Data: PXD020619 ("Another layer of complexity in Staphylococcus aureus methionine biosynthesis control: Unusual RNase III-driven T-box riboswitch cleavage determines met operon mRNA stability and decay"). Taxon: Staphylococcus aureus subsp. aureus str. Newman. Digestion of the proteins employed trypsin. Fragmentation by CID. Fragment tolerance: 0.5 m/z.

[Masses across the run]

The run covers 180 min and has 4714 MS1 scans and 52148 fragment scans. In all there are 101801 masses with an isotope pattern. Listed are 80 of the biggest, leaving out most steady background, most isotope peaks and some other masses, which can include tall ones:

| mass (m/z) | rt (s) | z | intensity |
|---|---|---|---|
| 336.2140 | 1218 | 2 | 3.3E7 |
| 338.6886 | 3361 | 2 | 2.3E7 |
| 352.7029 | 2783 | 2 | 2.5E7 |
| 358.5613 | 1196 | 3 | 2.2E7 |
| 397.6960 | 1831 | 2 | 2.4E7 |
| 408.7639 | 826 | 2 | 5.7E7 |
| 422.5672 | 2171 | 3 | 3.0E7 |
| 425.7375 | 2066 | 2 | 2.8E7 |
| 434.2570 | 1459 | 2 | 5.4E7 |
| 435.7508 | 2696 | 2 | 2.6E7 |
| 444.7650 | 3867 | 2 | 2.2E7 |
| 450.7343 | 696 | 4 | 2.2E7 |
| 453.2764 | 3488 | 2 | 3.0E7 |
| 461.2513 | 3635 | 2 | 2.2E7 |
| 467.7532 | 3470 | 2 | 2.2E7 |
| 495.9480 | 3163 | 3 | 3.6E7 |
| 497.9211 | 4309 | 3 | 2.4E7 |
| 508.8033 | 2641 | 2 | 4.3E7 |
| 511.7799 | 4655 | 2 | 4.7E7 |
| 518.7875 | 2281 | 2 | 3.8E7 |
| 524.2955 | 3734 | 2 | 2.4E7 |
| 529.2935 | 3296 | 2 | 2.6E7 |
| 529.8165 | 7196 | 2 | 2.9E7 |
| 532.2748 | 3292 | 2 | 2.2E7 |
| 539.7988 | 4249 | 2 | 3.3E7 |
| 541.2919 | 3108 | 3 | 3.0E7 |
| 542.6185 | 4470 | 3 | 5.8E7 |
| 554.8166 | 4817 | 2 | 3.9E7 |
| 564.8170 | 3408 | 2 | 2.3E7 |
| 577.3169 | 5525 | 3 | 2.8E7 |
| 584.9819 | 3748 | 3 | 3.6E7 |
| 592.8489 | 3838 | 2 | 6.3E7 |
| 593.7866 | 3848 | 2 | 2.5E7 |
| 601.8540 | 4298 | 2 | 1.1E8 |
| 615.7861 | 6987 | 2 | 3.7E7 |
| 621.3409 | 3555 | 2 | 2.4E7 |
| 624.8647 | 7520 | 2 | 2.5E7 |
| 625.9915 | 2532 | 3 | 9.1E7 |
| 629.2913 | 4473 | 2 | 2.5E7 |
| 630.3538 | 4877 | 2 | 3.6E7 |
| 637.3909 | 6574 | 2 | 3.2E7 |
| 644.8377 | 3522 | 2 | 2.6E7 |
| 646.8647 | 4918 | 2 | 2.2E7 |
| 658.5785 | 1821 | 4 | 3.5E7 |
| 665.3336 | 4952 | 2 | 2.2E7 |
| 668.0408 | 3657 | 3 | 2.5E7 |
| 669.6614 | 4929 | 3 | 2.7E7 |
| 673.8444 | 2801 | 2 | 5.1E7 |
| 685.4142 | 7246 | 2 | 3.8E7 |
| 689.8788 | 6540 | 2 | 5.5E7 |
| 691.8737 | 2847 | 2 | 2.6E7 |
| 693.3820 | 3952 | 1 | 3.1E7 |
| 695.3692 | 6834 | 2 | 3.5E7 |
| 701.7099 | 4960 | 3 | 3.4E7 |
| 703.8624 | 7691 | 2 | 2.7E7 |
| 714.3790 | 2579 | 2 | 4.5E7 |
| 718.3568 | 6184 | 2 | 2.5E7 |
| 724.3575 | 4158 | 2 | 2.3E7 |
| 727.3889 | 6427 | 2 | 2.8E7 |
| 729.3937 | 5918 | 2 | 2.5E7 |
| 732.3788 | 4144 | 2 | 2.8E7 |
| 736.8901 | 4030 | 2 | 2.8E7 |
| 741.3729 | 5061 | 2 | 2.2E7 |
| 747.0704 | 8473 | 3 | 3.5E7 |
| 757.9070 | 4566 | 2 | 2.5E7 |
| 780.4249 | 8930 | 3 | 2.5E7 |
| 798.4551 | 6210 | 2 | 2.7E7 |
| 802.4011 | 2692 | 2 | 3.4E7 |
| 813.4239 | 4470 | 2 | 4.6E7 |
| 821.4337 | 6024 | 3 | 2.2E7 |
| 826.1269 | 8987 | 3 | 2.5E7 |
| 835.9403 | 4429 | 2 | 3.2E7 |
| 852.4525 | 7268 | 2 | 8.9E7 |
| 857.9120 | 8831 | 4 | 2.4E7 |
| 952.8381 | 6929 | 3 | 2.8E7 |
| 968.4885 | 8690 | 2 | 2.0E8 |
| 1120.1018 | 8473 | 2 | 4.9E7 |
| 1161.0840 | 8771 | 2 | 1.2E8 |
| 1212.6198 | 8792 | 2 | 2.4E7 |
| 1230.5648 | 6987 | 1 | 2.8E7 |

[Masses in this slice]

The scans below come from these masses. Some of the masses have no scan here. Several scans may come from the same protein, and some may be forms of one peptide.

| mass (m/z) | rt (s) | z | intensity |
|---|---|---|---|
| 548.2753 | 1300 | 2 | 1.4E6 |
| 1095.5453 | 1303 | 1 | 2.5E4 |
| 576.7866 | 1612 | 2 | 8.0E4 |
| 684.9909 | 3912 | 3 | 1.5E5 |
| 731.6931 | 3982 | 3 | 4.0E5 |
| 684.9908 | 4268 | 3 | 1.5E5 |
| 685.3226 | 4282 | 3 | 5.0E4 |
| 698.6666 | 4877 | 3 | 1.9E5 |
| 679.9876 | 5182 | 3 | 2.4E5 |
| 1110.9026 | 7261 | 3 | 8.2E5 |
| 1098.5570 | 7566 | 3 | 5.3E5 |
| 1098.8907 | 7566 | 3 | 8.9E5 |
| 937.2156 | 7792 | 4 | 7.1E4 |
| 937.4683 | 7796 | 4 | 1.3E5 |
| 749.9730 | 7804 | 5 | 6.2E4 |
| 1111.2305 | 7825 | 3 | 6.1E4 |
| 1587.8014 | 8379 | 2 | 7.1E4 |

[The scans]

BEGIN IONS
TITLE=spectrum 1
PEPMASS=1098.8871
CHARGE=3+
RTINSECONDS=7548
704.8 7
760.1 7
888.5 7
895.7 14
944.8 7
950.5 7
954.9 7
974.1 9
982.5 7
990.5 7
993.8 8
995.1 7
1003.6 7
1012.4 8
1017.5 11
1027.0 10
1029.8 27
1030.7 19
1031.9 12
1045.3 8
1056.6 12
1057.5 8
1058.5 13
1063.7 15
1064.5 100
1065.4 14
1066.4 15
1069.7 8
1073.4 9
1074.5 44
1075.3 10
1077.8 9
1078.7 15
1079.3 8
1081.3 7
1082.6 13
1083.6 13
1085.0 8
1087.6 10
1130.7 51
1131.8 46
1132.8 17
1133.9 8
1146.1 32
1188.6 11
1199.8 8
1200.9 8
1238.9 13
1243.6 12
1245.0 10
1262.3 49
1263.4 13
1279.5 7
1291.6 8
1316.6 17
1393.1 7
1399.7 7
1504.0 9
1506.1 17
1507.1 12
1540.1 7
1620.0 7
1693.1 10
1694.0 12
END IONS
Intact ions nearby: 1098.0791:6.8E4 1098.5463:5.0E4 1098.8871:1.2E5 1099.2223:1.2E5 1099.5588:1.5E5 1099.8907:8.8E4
Best candidate: VGQSSDFDKLTLDVWTNGSITPQESVSLAAK selected as M+1
Posterior probability: 55%
Competing matches: VGQSSDFDKLTLDVWTN(deam)GSITPQESVSLAAK, probability 20%; VGQSSDFDKLTLDVWTNGSITPQ(deam)ESVSLAAK, probability 5%
Fragments explained for the first candidate:
* 1029.8 = y10
* 1130.7 = y11
* 1243.6 = y12
* 944.8 = y18(2+)
* 1077.8 = b10
* 1291.6 = b12
* 982.5 = b18(2+)
* 1082.6 = b20(2+)
* 1030.7 = y10 isotope
* 1131.8 = y11 isotope

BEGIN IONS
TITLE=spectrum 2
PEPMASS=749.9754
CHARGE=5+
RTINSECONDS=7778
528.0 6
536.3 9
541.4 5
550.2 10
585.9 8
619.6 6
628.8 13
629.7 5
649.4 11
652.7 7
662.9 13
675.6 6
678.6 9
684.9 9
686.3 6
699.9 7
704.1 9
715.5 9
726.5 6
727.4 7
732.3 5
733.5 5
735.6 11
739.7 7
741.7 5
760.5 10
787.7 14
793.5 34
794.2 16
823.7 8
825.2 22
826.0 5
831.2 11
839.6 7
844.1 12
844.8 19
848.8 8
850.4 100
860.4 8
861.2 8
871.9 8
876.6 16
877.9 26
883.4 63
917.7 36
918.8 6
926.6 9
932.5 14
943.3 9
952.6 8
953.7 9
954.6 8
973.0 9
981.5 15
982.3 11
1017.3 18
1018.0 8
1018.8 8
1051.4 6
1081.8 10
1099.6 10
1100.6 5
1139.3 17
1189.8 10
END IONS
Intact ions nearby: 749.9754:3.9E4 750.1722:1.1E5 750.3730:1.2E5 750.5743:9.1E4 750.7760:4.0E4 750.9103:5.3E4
Best candidate: IMTEHLNIFVGLTDEAQNAEIMIEKEEDQKEK
Posterior probability: 90%
Peaks accounted for:
* 704.1 = y11(2+)
* 760.5 = y12(2+)
* 860.4 = y14(2+)
* 917.7 = y15(2+)
* 981.5 = y16(2+)
* 1017.3 = y17(2+)
* 678.6 = y17(3+)
* 1081.8 = y18(2+)
* 1139.3 = y19(2+)
* 1189.8 = y20(2+)
* 831.2 = y21(3+)
* 850.4 = y22(3+)
* 883.4 = y23(3+)
* 839.6 = b7
* 952.6 = b8
* 1099.6 = b9
* 684.9 = b12(2+)
* 735.6 = b13(2+)
* 1100.6 = b9 isotope

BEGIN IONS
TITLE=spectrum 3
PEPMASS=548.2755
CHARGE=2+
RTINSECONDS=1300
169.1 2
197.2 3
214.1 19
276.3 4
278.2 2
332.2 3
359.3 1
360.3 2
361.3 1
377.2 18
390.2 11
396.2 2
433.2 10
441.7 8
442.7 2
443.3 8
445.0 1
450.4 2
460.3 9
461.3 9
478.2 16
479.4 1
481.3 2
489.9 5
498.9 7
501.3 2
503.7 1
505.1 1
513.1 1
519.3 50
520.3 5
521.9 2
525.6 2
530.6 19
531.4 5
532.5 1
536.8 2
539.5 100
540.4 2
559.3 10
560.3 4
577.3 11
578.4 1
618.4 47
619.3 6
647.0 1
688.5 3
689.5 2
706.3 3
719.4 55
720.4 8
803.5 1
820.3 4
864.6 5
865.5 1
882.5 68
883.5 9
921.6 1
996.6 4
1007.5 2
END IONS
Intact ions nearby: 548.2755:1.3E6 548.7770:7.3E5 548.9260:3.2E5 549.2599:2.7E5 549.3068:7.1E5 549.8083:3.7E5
Best candidate: VNYTVENTR
Posterior probability: 99%
Peaks accounted for:
* 276.3 = y2
* 390.2 = y3
* 519.3 = y4
* 618.4 = y5
* 719.4 = y6
* 882.5 = y7
* 441.7 = y7(2+)
* 996.6 = y8
* 498.9 = y8(2+)
* 214.1 = b2
* 377.2 = b3
* 478.2 = b4
* 577.3 = b5
* 706.3 = b6
* 820.3 = b7
* 501.3 = y4-H2O
* 864.6 = y7-H2O
* 489.9 = y8-H2O(2+)
* 197.2 = b2-NH3
* 460.3 = b4-H2O
* 559.3 = b5-H2O
* 688.5 = b6-H2O
* 539.5 = parent-H2O(2+)
* 479.4 = b4 isotope
* 520.3 = y4 isotope
* 578.4 = b5 isotope
* 619.3 = y5 isotope
* 720.4 = y6 isotope
* 883.5 = y7 isotope

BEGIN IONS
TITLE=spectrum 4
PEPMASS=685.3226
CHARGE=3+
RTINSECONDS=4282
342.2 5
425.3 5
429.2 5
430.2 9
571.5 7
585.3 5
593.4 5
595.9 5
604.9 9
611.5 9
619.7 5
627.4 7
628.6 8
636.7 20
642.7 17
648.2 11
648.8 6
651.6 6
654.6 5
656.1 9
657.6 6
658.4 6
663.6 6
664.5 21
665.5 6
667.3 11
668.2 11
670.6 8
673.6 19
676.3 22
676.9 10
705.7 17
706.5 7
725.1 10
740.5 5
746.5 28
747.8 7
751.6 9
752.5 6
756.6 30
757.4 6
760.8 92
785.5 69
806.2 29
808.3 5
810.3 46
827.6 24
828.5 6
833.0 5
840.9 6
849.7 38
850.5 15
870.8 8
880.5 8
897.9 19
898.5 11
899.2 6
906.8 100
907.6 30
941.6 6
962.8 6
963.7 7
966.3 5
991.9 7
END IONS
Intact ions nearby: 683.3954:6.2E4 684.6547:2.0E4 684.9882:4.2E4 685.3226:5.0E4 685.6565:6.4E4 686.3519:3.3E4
Best candidate: AGINSVQELADKSEADMM(ox)K selected as M+1
Posterior probability: 75%
Competing matches: AGIN(deam)SVQELADKSEADMM(ox)K, probability 5%; AGINSVQ(deam)ELADKSEADMM(ox)K, probability 5%
Fragments explained for the first candidate:
* 611.5 = y5
* 740.5 = y6
* 827.6 = y7
* 571.5 = y10(2+)
* 756.6 = y13(2+)
* 849.7 = y15(2+)
* 906.8 = y16(2+)
* 880.5 = b17(2+)
* 810.3 = y7-NH3
* 604.9 = y16(3+) or b12-H2O(2+)
* 806.2 = y14(2+) or b16-H2O(2+)
* 828.5 = y7 isotope

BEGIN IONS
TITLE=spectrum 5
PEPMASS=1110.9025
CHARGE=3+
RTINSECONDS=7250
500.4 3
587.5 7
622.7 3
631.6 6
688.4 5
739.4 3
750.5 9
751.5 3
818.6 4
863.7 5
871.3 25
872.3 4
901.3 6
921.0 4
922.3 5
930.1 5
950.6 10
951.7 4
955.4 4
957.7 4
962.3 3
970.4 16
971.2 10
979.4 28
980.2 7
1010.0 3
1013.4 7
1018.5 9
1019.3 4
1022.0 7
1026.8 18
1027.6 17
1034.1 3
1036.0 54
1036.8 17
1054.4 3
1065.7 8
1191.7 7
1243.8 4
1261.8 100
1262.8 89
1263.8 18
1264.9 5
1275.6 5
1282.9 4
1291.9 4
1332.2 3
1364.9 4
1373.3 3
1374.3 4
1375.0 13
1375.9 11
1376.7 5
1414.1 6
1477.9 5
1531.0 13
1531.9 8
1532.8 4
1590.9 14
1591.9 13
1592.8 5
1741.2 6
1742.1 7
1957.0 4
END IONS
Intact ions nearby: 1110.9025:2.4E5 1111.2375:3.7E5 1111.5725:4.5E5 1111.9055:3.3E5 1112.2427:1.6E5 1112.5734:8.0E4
Best candidate: GRGYALAEQNNTSDLPIGVIPVDSLYSPVER
Posterior probability: 90%
Peaks accounted for:
* 500.4 = y4
* 587.5 = y5
* 750.5 = y6
* 863.7 = y7
* 950.6 = y8
* 1065.7 = y9
* 1261.8 = y11
* 631.6 = y11(2+)
* 1375.0 = y12
* 1531.0 = y14
* 1741.2 = y16
* 871.3 = y16(2+)
* 1414.1 = y26(2+)
* 818.6 = b8
* 1275.6 = b12
* 1477.9 = b14
* 739.4 = b14(2+)
* 1590.9 = b15
* 901.3 = b17(2+)
* 1957.0 = b19
* 979.4 = b19(2+)
* 1036.0 = b20(2+)
* 1243.8 = y11-H2O
* 970.4 = b19-H2O(2+)
* 1026.8 = b20-H2O(2+)
* 751.5 = y6 isotope
* 951.7 = y8 isotope
* 1262.8 = y11 isotope
* 1375.9 = y12 isotope
* 1531.9 = y14 isotope
* 1591.9 = b15 isotope
* 1742.1 = y16 isotope

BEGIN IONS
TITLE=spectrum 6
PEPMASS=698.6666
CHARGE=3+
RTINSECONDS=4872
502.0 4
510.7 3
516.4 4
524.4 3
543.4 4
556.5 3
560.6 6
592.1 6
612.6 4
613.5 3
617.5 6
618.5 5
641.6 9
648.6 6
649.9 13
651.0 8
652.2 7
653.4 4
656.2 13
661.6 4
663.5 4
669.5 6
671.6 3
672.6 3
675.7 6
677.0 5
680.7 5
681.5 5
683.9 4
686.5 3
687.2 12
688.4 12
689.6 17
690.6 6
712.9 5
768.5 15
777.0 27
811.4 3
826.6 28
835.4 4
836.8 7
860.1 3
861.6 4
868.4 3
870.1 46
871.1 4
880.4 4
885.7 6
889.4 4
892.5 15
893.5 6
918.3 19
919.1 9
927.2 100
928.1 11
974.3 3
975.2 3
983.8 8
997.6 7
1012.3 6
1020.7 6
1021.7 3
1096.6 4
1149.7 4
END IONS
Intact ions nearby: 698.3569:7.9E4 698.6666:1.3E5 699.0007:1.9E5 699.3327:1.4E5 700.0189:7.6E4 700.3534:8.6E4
Best candidate: AGINSVQELADKSEADMM(cam)K
Posterior probability: 40%
Competing matches: AGINSVQELADKSEADM(cam)MK, probability 15%; AGINSVQELADKSEAD(cam)MMK, probability 10%
The doubt is over which residue is modified.
Fragments explained for the first candidate:
* 868.4 = y7
* 777.0 = y13(2+)
* 826.6 = y14(2+)
* 870.1 = y15(2+)
* 927.2 = y16(2+)
* 983.8 = y17(2+)
* 656.2 = y17(3+)

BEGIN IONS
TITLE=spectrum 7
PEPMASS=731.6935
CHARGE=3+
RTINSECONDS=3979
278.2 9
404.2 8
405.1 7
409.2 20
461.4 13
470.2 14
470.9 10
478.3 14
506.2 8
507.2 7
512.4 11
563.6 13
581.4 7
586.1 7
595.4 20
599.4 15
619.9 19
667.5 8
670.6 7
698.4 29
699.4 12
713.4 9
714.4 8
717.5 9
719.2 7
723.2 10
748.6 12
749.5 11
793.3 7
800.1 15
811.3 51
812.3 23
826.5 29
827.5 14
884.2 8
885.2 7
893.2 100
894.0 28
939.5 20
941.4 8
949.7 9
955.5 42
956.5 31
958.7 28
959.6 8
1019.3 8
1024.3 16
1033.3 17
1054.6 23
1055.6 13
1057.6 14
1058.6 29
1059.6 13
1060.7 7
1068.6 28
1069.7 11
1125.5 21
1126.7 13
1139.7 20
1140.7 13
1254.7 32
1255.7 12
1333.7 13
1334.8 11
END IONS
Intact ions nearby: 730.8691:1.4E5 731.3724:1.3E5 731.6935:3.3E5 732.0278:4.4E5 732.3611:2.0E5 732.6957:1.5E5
Best candidate: RAGINSVQELADKSEADMMK
Posterior probability: 99%
Peaks accounted for:
* 278.2 = y2
* 409.2 = y3
* 595.4 = y5
* 811.3 = y7
* 939.5 = y8
* 470.2 = y8(2+)
* 1054.6 = y9
* 1125.5 = y10
* 563.6 = y10(2+)
* 619.9 = y11(2+)
* 748.6 = y13(2+)
* 1019.3 = y19(2+)
* 512.4 = b5
* 698.4 = b7
* 826.5 = b8
* 478.3 = b9(2+)
* 1068.6 = b10
* 1139.7 = b11
* 1254.7 = b12
* 800.1 = b15(2+)
* 893.2 = b17(2+)
* 958.7 = b18(2+)
* 1024.3 = b19(2+)
* 506.2 = y4-H2O
* 793.3 = y7-H2O
* 581.4 = b6-H2O
* 884.2 = b17-H2O(2+)
* 949.7 = b18-H2O(2+)
* 599.4 = b6 or y16(3+)
* 699.4 = b7 isotope
* 812.3 = y7 isotope
* 827.5 = b8 isotope
* 1055.6 = y9 isotope
* 1069.7 = b10 isotope
* 1126.7 = y10 isotope
* 1140.7 = b11 isotope
* 1255.7 = b12 isotope

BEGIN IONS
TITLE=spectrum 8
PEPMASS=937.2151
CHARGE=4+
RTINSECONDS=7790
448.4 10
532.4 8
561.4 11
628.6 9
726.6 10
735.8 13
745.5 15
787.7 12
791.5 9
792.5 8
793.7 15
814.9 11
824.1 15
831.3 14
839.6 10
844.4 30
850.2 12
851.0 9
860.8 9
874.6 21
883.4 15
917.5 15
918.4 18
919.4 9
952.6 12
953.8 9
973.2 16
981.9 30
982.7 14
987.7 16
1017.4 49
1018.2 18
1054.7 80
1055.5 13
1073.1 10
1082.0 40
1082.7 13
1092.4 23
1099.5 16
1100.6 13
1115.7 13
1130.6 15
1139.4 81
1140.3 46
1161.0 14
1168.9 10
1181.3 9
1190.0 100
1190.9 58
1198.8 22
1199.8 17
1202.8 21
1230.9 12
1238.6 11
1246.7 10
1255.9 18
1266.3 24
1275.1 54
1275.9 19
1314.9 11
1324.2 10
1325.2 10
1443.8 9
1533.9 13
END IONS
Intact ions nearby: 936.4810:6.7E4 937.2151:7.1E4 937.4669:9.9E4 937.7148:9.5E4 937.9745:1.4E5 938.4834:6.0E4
Same neutral mass as scan 2, at another charge and at about the same time. Recurring here: that scan's y14(2+), y16(2+), y17(2+), y18(2+), y19(2+), y20(2+), y21(3+) and y23(3+).
Best candidate: IMTEHLNIFVGLTDEAQNAEIMIEKEEDQKEK
Posterior probability: 90%
Peaks accounted for:
* 532.4 = y4
* 860.8 = y14(2+)
* 981.9 = y16(2+)
* 1017.4 = y17(2+)
* 1082.0 = y18(2+)
* 1139.4 = y19(2+)
* 1190.0 = y20(2+)
* 831.3 = y21(3+)
* 1275.1 = y22(2+)
* 1324.2 = y23(2+)
* 883.4 = y23(3+)
* 839.6 = b7
* 952.6 = b8
* 1099.5 = b9
* 1198.8 = b10
* 1255.9 = b11
* 628.6 = b11(2+)
* 735.8 = b13(2+)
* 1082.7 = b9-NH3
* 953.8 = b8 isotope
* 1100.6 = b9 isotope
* 1199.8 = b10 isotope

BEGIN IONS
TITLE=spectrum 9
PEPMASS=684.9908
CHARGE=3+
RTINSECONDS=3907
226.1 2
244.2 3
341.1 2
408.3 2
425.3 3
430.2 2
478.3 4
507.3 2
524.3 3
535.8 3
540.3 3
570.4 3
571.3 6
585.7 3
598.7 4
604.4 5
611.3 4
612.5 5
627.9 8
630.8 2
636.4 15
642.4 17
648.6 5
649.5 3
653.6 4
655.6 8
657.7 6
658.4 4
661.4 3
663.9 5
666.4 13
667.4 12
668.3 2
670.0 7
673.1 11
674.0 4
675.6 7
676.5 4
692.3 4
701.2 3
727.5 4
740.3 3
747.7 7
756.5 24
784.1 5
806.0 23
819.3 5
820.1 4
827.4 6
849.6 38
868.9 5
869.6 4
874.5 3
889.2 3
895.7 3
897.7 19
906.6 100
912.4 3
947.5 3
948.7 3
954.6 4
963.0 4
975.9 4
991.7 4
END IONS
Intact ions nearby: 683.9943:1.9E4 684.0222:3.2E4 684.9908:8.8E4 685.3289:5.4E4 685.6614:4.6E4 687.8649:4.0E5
Best candidate: AGINSVQELADKSEADM(ox)MK
Posterior probability: 55%
Competing matches: AGINSVQELADKSEADMM(ox)K, probability 45%
The doubt is over which residue is modified.
Fragments explained for the first candidate:
* 540.3 = y4
* 611.3 = y5
* 740.3 = y6
* 827.4 = y7
* 535.8 = y9(2+)
* 571.3 = y10(2+)
* 627.9 = y11(2+)
* 756.5 = y13(2+)
* 849.6 = y15(2+)
* 906.6 = y16(2+)
* 963.0 = y17(2+)
* 912.4 = b9
* 524.3 = b6-H2O
* 642.4 = y17(3+) or a7
* 806.0 = y14(2+) or b16-H2O(2+)
* 897.7 = y16-H2O(2+) or y16-NH3(2+)

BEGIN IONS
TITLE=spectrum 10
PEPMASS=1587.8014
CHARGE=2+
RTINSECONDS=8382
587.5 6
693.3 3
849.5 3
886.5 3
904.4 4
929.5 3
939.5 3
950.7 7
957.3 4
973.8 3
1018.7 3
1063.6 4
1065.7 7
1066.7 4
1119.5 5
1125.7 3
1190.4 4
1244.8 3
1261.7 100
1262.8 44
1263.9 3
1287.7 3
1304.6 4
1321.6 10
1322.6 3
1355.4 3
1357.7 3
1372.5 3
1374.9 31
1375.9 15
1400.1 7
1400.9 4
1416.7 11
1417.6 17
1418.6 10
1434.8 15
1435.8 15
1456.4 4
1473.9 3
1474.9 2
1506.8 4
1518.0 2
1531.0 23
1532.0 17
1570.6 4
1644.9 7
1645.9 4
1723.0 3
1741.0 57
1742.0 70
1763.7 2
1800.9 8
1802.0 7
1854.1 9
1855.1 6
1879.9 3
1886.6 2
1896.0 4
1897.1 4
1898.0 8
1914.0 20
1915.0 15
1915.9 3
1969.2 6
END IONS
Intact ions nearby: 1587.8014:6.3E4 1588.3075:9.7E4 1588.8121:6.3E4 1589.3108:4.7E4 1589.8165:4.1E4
Best candidate: (cam)-GYALAEQNNTSDLPIGVIPVDSLYSPVER
Posterior probability: 40%
Competing matches: GYALAE(cam)QNNTSDLPIGVIPVDSLYSPVER, probability 10%
The doubt is over which residue is modified.
Fragments explained for the first candidate:
* 587.5 = y5
* 950.7 = y8
* 1065.7 = y9
* 1261.7 = y11
* 1374.9 = y12
* 1473.9 = y13
* 1531.0 = y14
* 1741.0 = y16
* 1854.1 = y17
* 1969.2 = y18
* 904.4 = b8
* 1018.7 = b9
* 1119.5 = b10
* 1321.6 = b12
* 1434.8 = b13
* 1644.9 = b15
* 1800.9 = b17
* 1914.0 = b18
* 1244.8 = y11-NH3
* 1723.0 = y16-H2O
* 886.5 = b8-H2O
* 1304.6 = b12-NH3
* 1416.7 = b13-H2O
* 1417.6 = b13-NH3
* 1896.0 = b18-H2O
* 1066.7 = y9 isotope
* 1262.8 = y11 isotope
* 1322.6 = b12 isotope
* 1375.9 = y12 isotope
* 1418.6 = b13-NH3 isotope
* 1435.8 = b13 isotope
* 1474.9 = y13 isotope
* 1532.0 = y14 isotope
* 1645.9 = b15 isotope
* 1742.0 = y16 isotope
* 1802.0 = b17 isotope
* 1855.1 = y17 isotope
* 1915.0 = b18 isotope

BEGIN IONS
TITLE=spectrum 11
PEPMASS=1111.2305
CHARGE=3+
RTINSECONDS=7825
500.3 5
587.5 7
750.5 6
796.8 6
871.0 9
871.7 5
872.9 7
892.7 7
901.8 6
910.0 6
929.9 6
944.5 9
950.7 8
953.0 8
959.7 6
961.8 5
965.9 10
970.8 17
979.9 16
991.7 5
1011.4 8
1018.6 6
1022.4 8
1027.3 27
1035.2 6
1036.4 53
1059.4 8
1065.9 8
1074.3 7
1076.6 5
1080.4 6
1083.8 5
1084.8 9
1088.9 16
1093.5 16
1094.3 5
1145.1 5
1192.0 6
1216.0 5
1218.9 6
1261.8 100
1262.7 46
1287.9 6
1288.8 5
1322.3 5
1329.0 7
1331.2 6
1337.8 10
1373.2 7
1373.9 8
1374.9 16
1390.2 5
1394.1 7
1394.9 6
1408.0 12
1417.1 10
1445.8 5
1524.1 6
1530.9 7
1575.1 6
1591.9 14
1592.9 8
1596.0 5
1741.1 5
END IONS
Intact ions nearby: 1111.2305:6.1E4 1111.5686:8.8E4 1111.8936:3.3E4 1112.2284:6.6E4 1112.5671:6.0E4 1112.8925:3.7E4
Best candidate: GRGYALAEQN(deam)NTSDLPIGVIPVDSLYSPVER
Posterior probability: 35%
Competing matches: GRGYALAEQNN(deam)TSDLPIGVIPVDSLYSPVER, probability 35%; GRGYALAEQ(deam)NNTSDLPIGVIPVDSLYSPVER, probability 15%
The doubt is over which residue is modified.
Fragments explained for the first candidate:
* 587.5 = y5
* 750.5 = y6
* 950.7 = y8
* 1261.8 = y11
* 1374.9 = y12
* 1530.9 = y14
* 1741.1 = y16
* 871.0 = y16(2+)
* 1322.3 = y24(2+)
* 1591.9 = b15
* 796.8 = b15(2+)
* 901.8 = b17(2+)
* 979.9 = b19(2+)
* 1036.4 = b20(2+)
* 1084.8 = b21(2+)
* 1417.1 = b27(2+)
* 892.7 = b17-H2O(2+)
* 970.8 = b19-H2O(2+)
* 1027.3 = b20-H2O(2+)
* 1408.0 = b27-H2O(2+)
* 1262.7 = y11 isotope
* 1592.9 = b15 isotope

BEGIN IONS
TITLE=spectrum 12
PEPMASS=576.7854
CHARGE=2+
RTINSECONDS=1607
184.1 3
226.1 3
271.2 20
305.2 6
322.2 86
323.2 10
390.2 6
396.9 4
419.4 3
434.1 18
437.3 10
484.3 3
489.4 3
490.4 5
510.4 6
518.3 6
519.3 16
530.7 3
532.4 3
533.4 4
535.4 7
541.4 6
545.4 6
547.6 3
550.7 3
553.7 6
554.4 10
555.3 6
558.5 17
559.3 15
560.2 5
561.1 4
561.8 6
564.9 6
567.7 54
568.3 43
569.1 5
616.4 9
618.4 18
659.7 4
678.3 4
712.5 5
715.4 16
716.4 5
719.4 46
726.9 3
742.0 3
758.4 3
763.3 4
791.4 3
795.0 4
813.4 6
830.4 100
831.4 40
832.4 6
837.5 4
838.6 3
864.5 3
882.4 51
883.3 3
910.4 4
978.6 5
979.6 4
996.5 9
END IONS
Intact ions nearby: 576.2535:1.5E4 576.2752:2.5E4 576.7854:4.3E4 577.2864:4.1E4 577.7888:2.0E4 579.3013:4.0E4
Against scan 3, the neutral mass is about 57.02 Da heavier. The peaks in common include scan 3's y3, y4, y5, y6, y7 and y8. Shifted by that mass: that scan's b2 to 271.2, b3 to 434.1, b4 to 535.4, b6 to 763.3.
Best candidate: (cam)-VNYTVENTR
Posterior probability: 80%
Peaks accounted for:
* 390.2 = y3
* 519.3 = y4
* 618.4 = y5
* 719.4 = y6
* 882.4 = y7
* 996.5 = y8
* 271.2 = b2
* 434.1 = b3
* 535.4 = b4
* 763.3 = b6
* 864.5 = y7-H2O
* 518.3 = b4-NH3
* 616.4 = b5-H2O
* 567.7 = parent-H2O(2+)
* 883.3 = y7 isotope

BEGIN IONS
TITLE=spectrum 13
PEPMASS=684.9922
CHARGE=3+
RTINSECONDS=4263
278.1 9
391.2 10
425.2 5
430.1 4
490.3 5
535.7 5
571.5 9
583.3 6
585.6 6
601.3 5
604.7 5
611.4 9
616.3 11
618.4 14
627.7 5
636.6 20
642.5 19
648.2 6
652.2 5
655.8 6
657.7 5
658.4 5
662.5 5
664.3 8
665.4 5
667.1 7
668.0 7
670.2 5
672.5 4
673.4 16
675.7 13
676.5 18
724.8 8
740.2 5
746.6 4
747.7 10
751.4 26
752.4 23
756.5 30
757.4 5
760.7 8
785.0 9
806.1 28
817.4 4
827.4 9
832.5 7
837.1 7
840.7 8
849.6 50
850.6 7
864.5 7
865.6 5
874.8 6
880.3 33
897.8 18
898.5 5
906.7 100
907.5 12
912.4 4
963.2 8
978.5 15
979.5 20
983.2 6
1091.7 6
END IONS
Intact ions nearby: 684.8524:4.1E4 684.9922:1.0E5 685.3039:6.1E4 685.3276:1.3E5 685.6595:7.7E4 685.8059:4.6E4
Best candidate: AGINSVQELADKSEADMM(ox)K
Posterior probability: 50%
Competing matches: AGINSVQELADKSEADM(ox)MK, probability 50%
The doubt is over which residue is modified.
Fragments explained for the first candidate:
* 611.4 = y5
* 740.2 = y6
* 827.4 = y7
* 535.7 = y9(2+)
* 571.5 = y10(2+)
* 756.5 = y13(2+)
* 849.6 = y15(2+)
* 906.7 = y16(2+)
* 963.2 = y17(2+)
* 912.4 = b9
* 880.3 = b17(2+)
* 652.2 = b7-H2O
* 806.1 = y14(2+) or b16-H2O(2+)

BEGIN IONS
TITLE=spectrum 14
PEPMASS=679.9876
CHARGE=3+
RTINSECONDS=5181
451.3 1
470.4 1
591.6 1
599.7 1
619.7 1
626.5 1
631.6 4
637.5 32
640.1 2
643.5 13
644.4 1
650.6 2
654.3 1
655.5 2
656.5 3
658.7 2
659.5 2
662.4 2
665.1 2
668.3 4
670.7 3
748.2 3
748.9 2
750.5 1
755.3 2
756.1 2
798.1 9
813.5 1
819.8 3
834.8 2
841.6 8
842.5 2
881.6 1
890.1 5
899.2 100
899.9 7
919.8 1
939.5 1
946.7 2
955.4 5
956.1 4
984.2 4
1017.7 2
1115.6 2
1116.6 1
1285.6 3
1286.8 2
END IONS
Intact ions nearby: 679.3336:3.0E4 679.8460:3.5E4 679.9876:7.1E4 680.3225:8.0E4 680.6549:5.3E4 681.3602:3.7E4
Best candidate: AGIN(deam)SVQELADKSEADMMK
Posterior probability: 70%
Competing matches: AGINSVQ(deam)ELADKSEADMMK, probability 25%
The doubt is over which residue is modified.
Fragments explained for the first candidate:
* 748.2 = y13(2+)
* 798.1 = y14(2+)
* 841.6 = y15(2+)
* 899.2 = y16(2+)
* 955.4 = y17(2+)
* 637.5 = y17(3+)
* 984.2 = y18(2+)
* 656.5 = y18(3+)
* 890.1 = y16-H2O(2+)
* 643.5 = a7

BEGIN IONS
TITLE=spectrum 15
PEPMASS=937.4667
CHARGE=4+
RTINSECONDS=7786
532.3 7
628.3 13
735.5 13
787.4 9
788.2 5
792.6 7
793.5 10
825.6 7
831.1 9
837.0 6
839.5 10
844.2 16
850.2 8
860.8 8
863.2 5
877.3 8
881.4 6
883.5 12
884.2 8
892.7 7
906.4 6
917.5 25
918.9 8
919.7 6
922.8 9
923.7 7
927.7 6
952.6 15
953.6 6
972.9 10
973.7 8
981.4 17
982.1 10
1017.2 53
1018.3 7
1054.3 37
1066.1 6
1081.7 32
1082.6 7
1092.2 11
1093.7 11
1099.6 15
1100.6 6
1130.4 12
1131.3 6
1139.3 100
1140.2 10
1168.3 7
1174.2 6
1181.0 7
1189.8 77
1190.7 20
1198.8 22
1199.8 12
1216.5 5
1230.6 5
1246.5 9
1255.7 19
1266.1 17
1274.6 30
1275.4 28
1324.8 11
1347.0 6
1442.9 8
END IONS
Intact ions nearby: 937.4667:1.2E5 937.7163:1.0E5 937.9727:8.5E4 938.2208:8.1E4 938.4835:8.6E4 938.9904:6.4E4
Best candidate: IMTEHLNIFVGLTDEAQNAEIMIEKEEDQKEK selected as M+1
Posterior probability: 90%
Peaks accounted for:
* 532.3 = y4
* 917.5 = y15(2+)
* 981.4 = y16(2+)
* 1017.2 = y17(2+)
* 1081.7 = y18(2+)
* 1139.3 = y19(2+)
* 1189.8 = y20(2+)
* 1246.5 = y21(2+)
* 1274.6 = y22(2+)
* 850.2 = y22(3+)
* 883.5 = y23(3+)
* 839.5 = b7
* 952.6 = b8
* 1099.6 = b9
* 1198.8 = b10
* 1255.7 = b11
* 628.3 = b11(2+)
* 735.5 = b13(2+)
* 884.2 = b16-H2O(2+)
* 953.6 = b8 isotope
* 1100.6 = b9 isotope
* 1199.8 = b10 isotope

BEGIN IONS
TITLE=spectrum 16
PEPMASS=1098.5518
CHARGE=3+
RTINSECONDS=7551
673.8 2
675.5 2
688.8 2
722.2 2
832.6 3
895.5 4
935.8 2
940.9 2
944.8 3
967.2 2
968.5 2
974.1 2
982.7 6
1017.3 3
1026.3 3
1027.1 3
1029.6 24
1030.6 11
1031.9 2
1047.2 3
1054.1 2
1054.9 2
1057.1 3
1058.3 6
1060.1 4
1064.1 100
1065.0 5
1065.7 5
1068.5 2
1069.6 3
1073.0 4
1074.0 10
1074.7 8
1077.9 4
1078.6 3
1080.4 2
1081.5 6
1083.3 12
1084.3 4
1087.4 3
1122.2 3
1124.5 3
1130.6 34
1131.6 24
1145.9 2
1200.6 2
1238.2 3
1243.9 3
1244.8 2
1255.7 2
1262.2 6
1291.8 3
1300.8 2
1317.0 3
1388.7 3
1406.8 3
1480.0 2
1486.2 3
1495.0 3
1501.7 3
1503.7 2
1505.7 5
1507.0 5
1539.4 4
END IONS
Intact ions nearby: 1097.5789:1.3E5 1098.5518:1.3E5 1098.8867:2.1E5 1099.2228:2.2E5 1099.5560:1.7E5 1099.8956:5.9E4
Best candidate: VGQSSDFDKLTLDVWTNGSITPQESVSLAAK
Posterior probability: 90%
Peaks accounted for:
* 675.5 = y7
* 1029.6 = y10
* 1130.6 = y11
* 1501.7 = y15
* 1406.8 = b13
* 1505.7 = b14
* 1388.7 = b13-H2O
* 1074.0 = b20-NH3(2+) or b20-H2O(2+)
* 1030.6 = y10 isotope
* 1131.6 = y11 isotope

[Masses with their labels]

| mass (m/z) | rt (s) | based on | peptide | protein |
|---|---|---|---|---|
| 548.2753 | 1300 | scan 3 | VNYTVENTR | rpoA |
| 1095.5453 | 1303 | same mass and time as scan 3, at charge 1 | VNYTVENTR | rpoA |
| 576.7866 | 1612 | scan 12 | (cam)-VNYTVENTR (uncertain) | rpoA, if the peptide is right |
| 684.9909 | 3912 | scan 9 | AGINSVQELADKSEADM(ox)MK (site uncertain) | rpoA |
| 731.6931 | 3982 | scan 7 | RAGINSVQELADKSEADMMK | rpoA |
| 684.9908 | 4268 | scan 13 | AGINSVQELADKSEADMM(ox)K (site uncertain) | rpoA |
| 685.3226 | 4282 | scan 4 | AGINSVQELADKSEADMM(ox)K selected as M+1 (modification uncertain) | rpoA |
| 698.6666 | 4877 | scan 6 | AGINSVQELADKSEADMM(cam)K (only a guess) | rpoA, if the peptide is right |
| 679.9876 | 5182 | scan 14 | AGIN(deam)SVQELADKSEADMMK (site uncertain) | rpoA |
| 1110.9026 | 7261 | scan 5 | GRGYALAEQNNTSDLPIGVIPVDSLYSPVER | rpoA |
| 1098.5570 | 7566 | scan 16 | VGQSSDFDKLTLDVWTNGSITPQESVSLAAK | rpoA |
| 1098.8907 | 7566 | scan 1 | VGQSSDFDKLTLDVWTNGSITPQESVSLAAK selected as M+1 (uncertain) | rpoA, if the peptide is right |
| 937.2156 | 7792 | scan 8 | IMTEHLNIFVGLTDEAQNAEIMIEKEEDQKEK | rpoA |
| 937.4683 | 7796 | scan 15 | IMTEHLNIFVGLTDEAQNAEIMIEKEEDQKEK selected as M+1 | rpoA |
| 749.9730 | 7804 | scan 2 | IMTEHLNIFVGLTDEAQNAEIMIEKEEDQKEK | rpoA |
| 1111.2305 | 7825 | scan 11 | GRGYALAEQN(deam)NTSDLPIGVIPVDSLYSPVER (site uncertain) | rpoA |
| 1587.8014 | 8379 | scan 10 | (cam)-GYALAEQNNTSDLPIGVIPVDSLYSPVER (only a guess) | rpoA, if the peptide is right |

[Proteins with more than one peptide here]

- Scans 2, 3, 4, 5, 7, 8, 9, 11, 13, 14, 15 and 16: 6 peptides of DNA-directed RNA polymerase subunit alpha (rpoA, A6QJ66). These scans cover residues 145-247 and 268-287 of its 314 residues. Scans 1, 6, 10 and 12 may belong here too.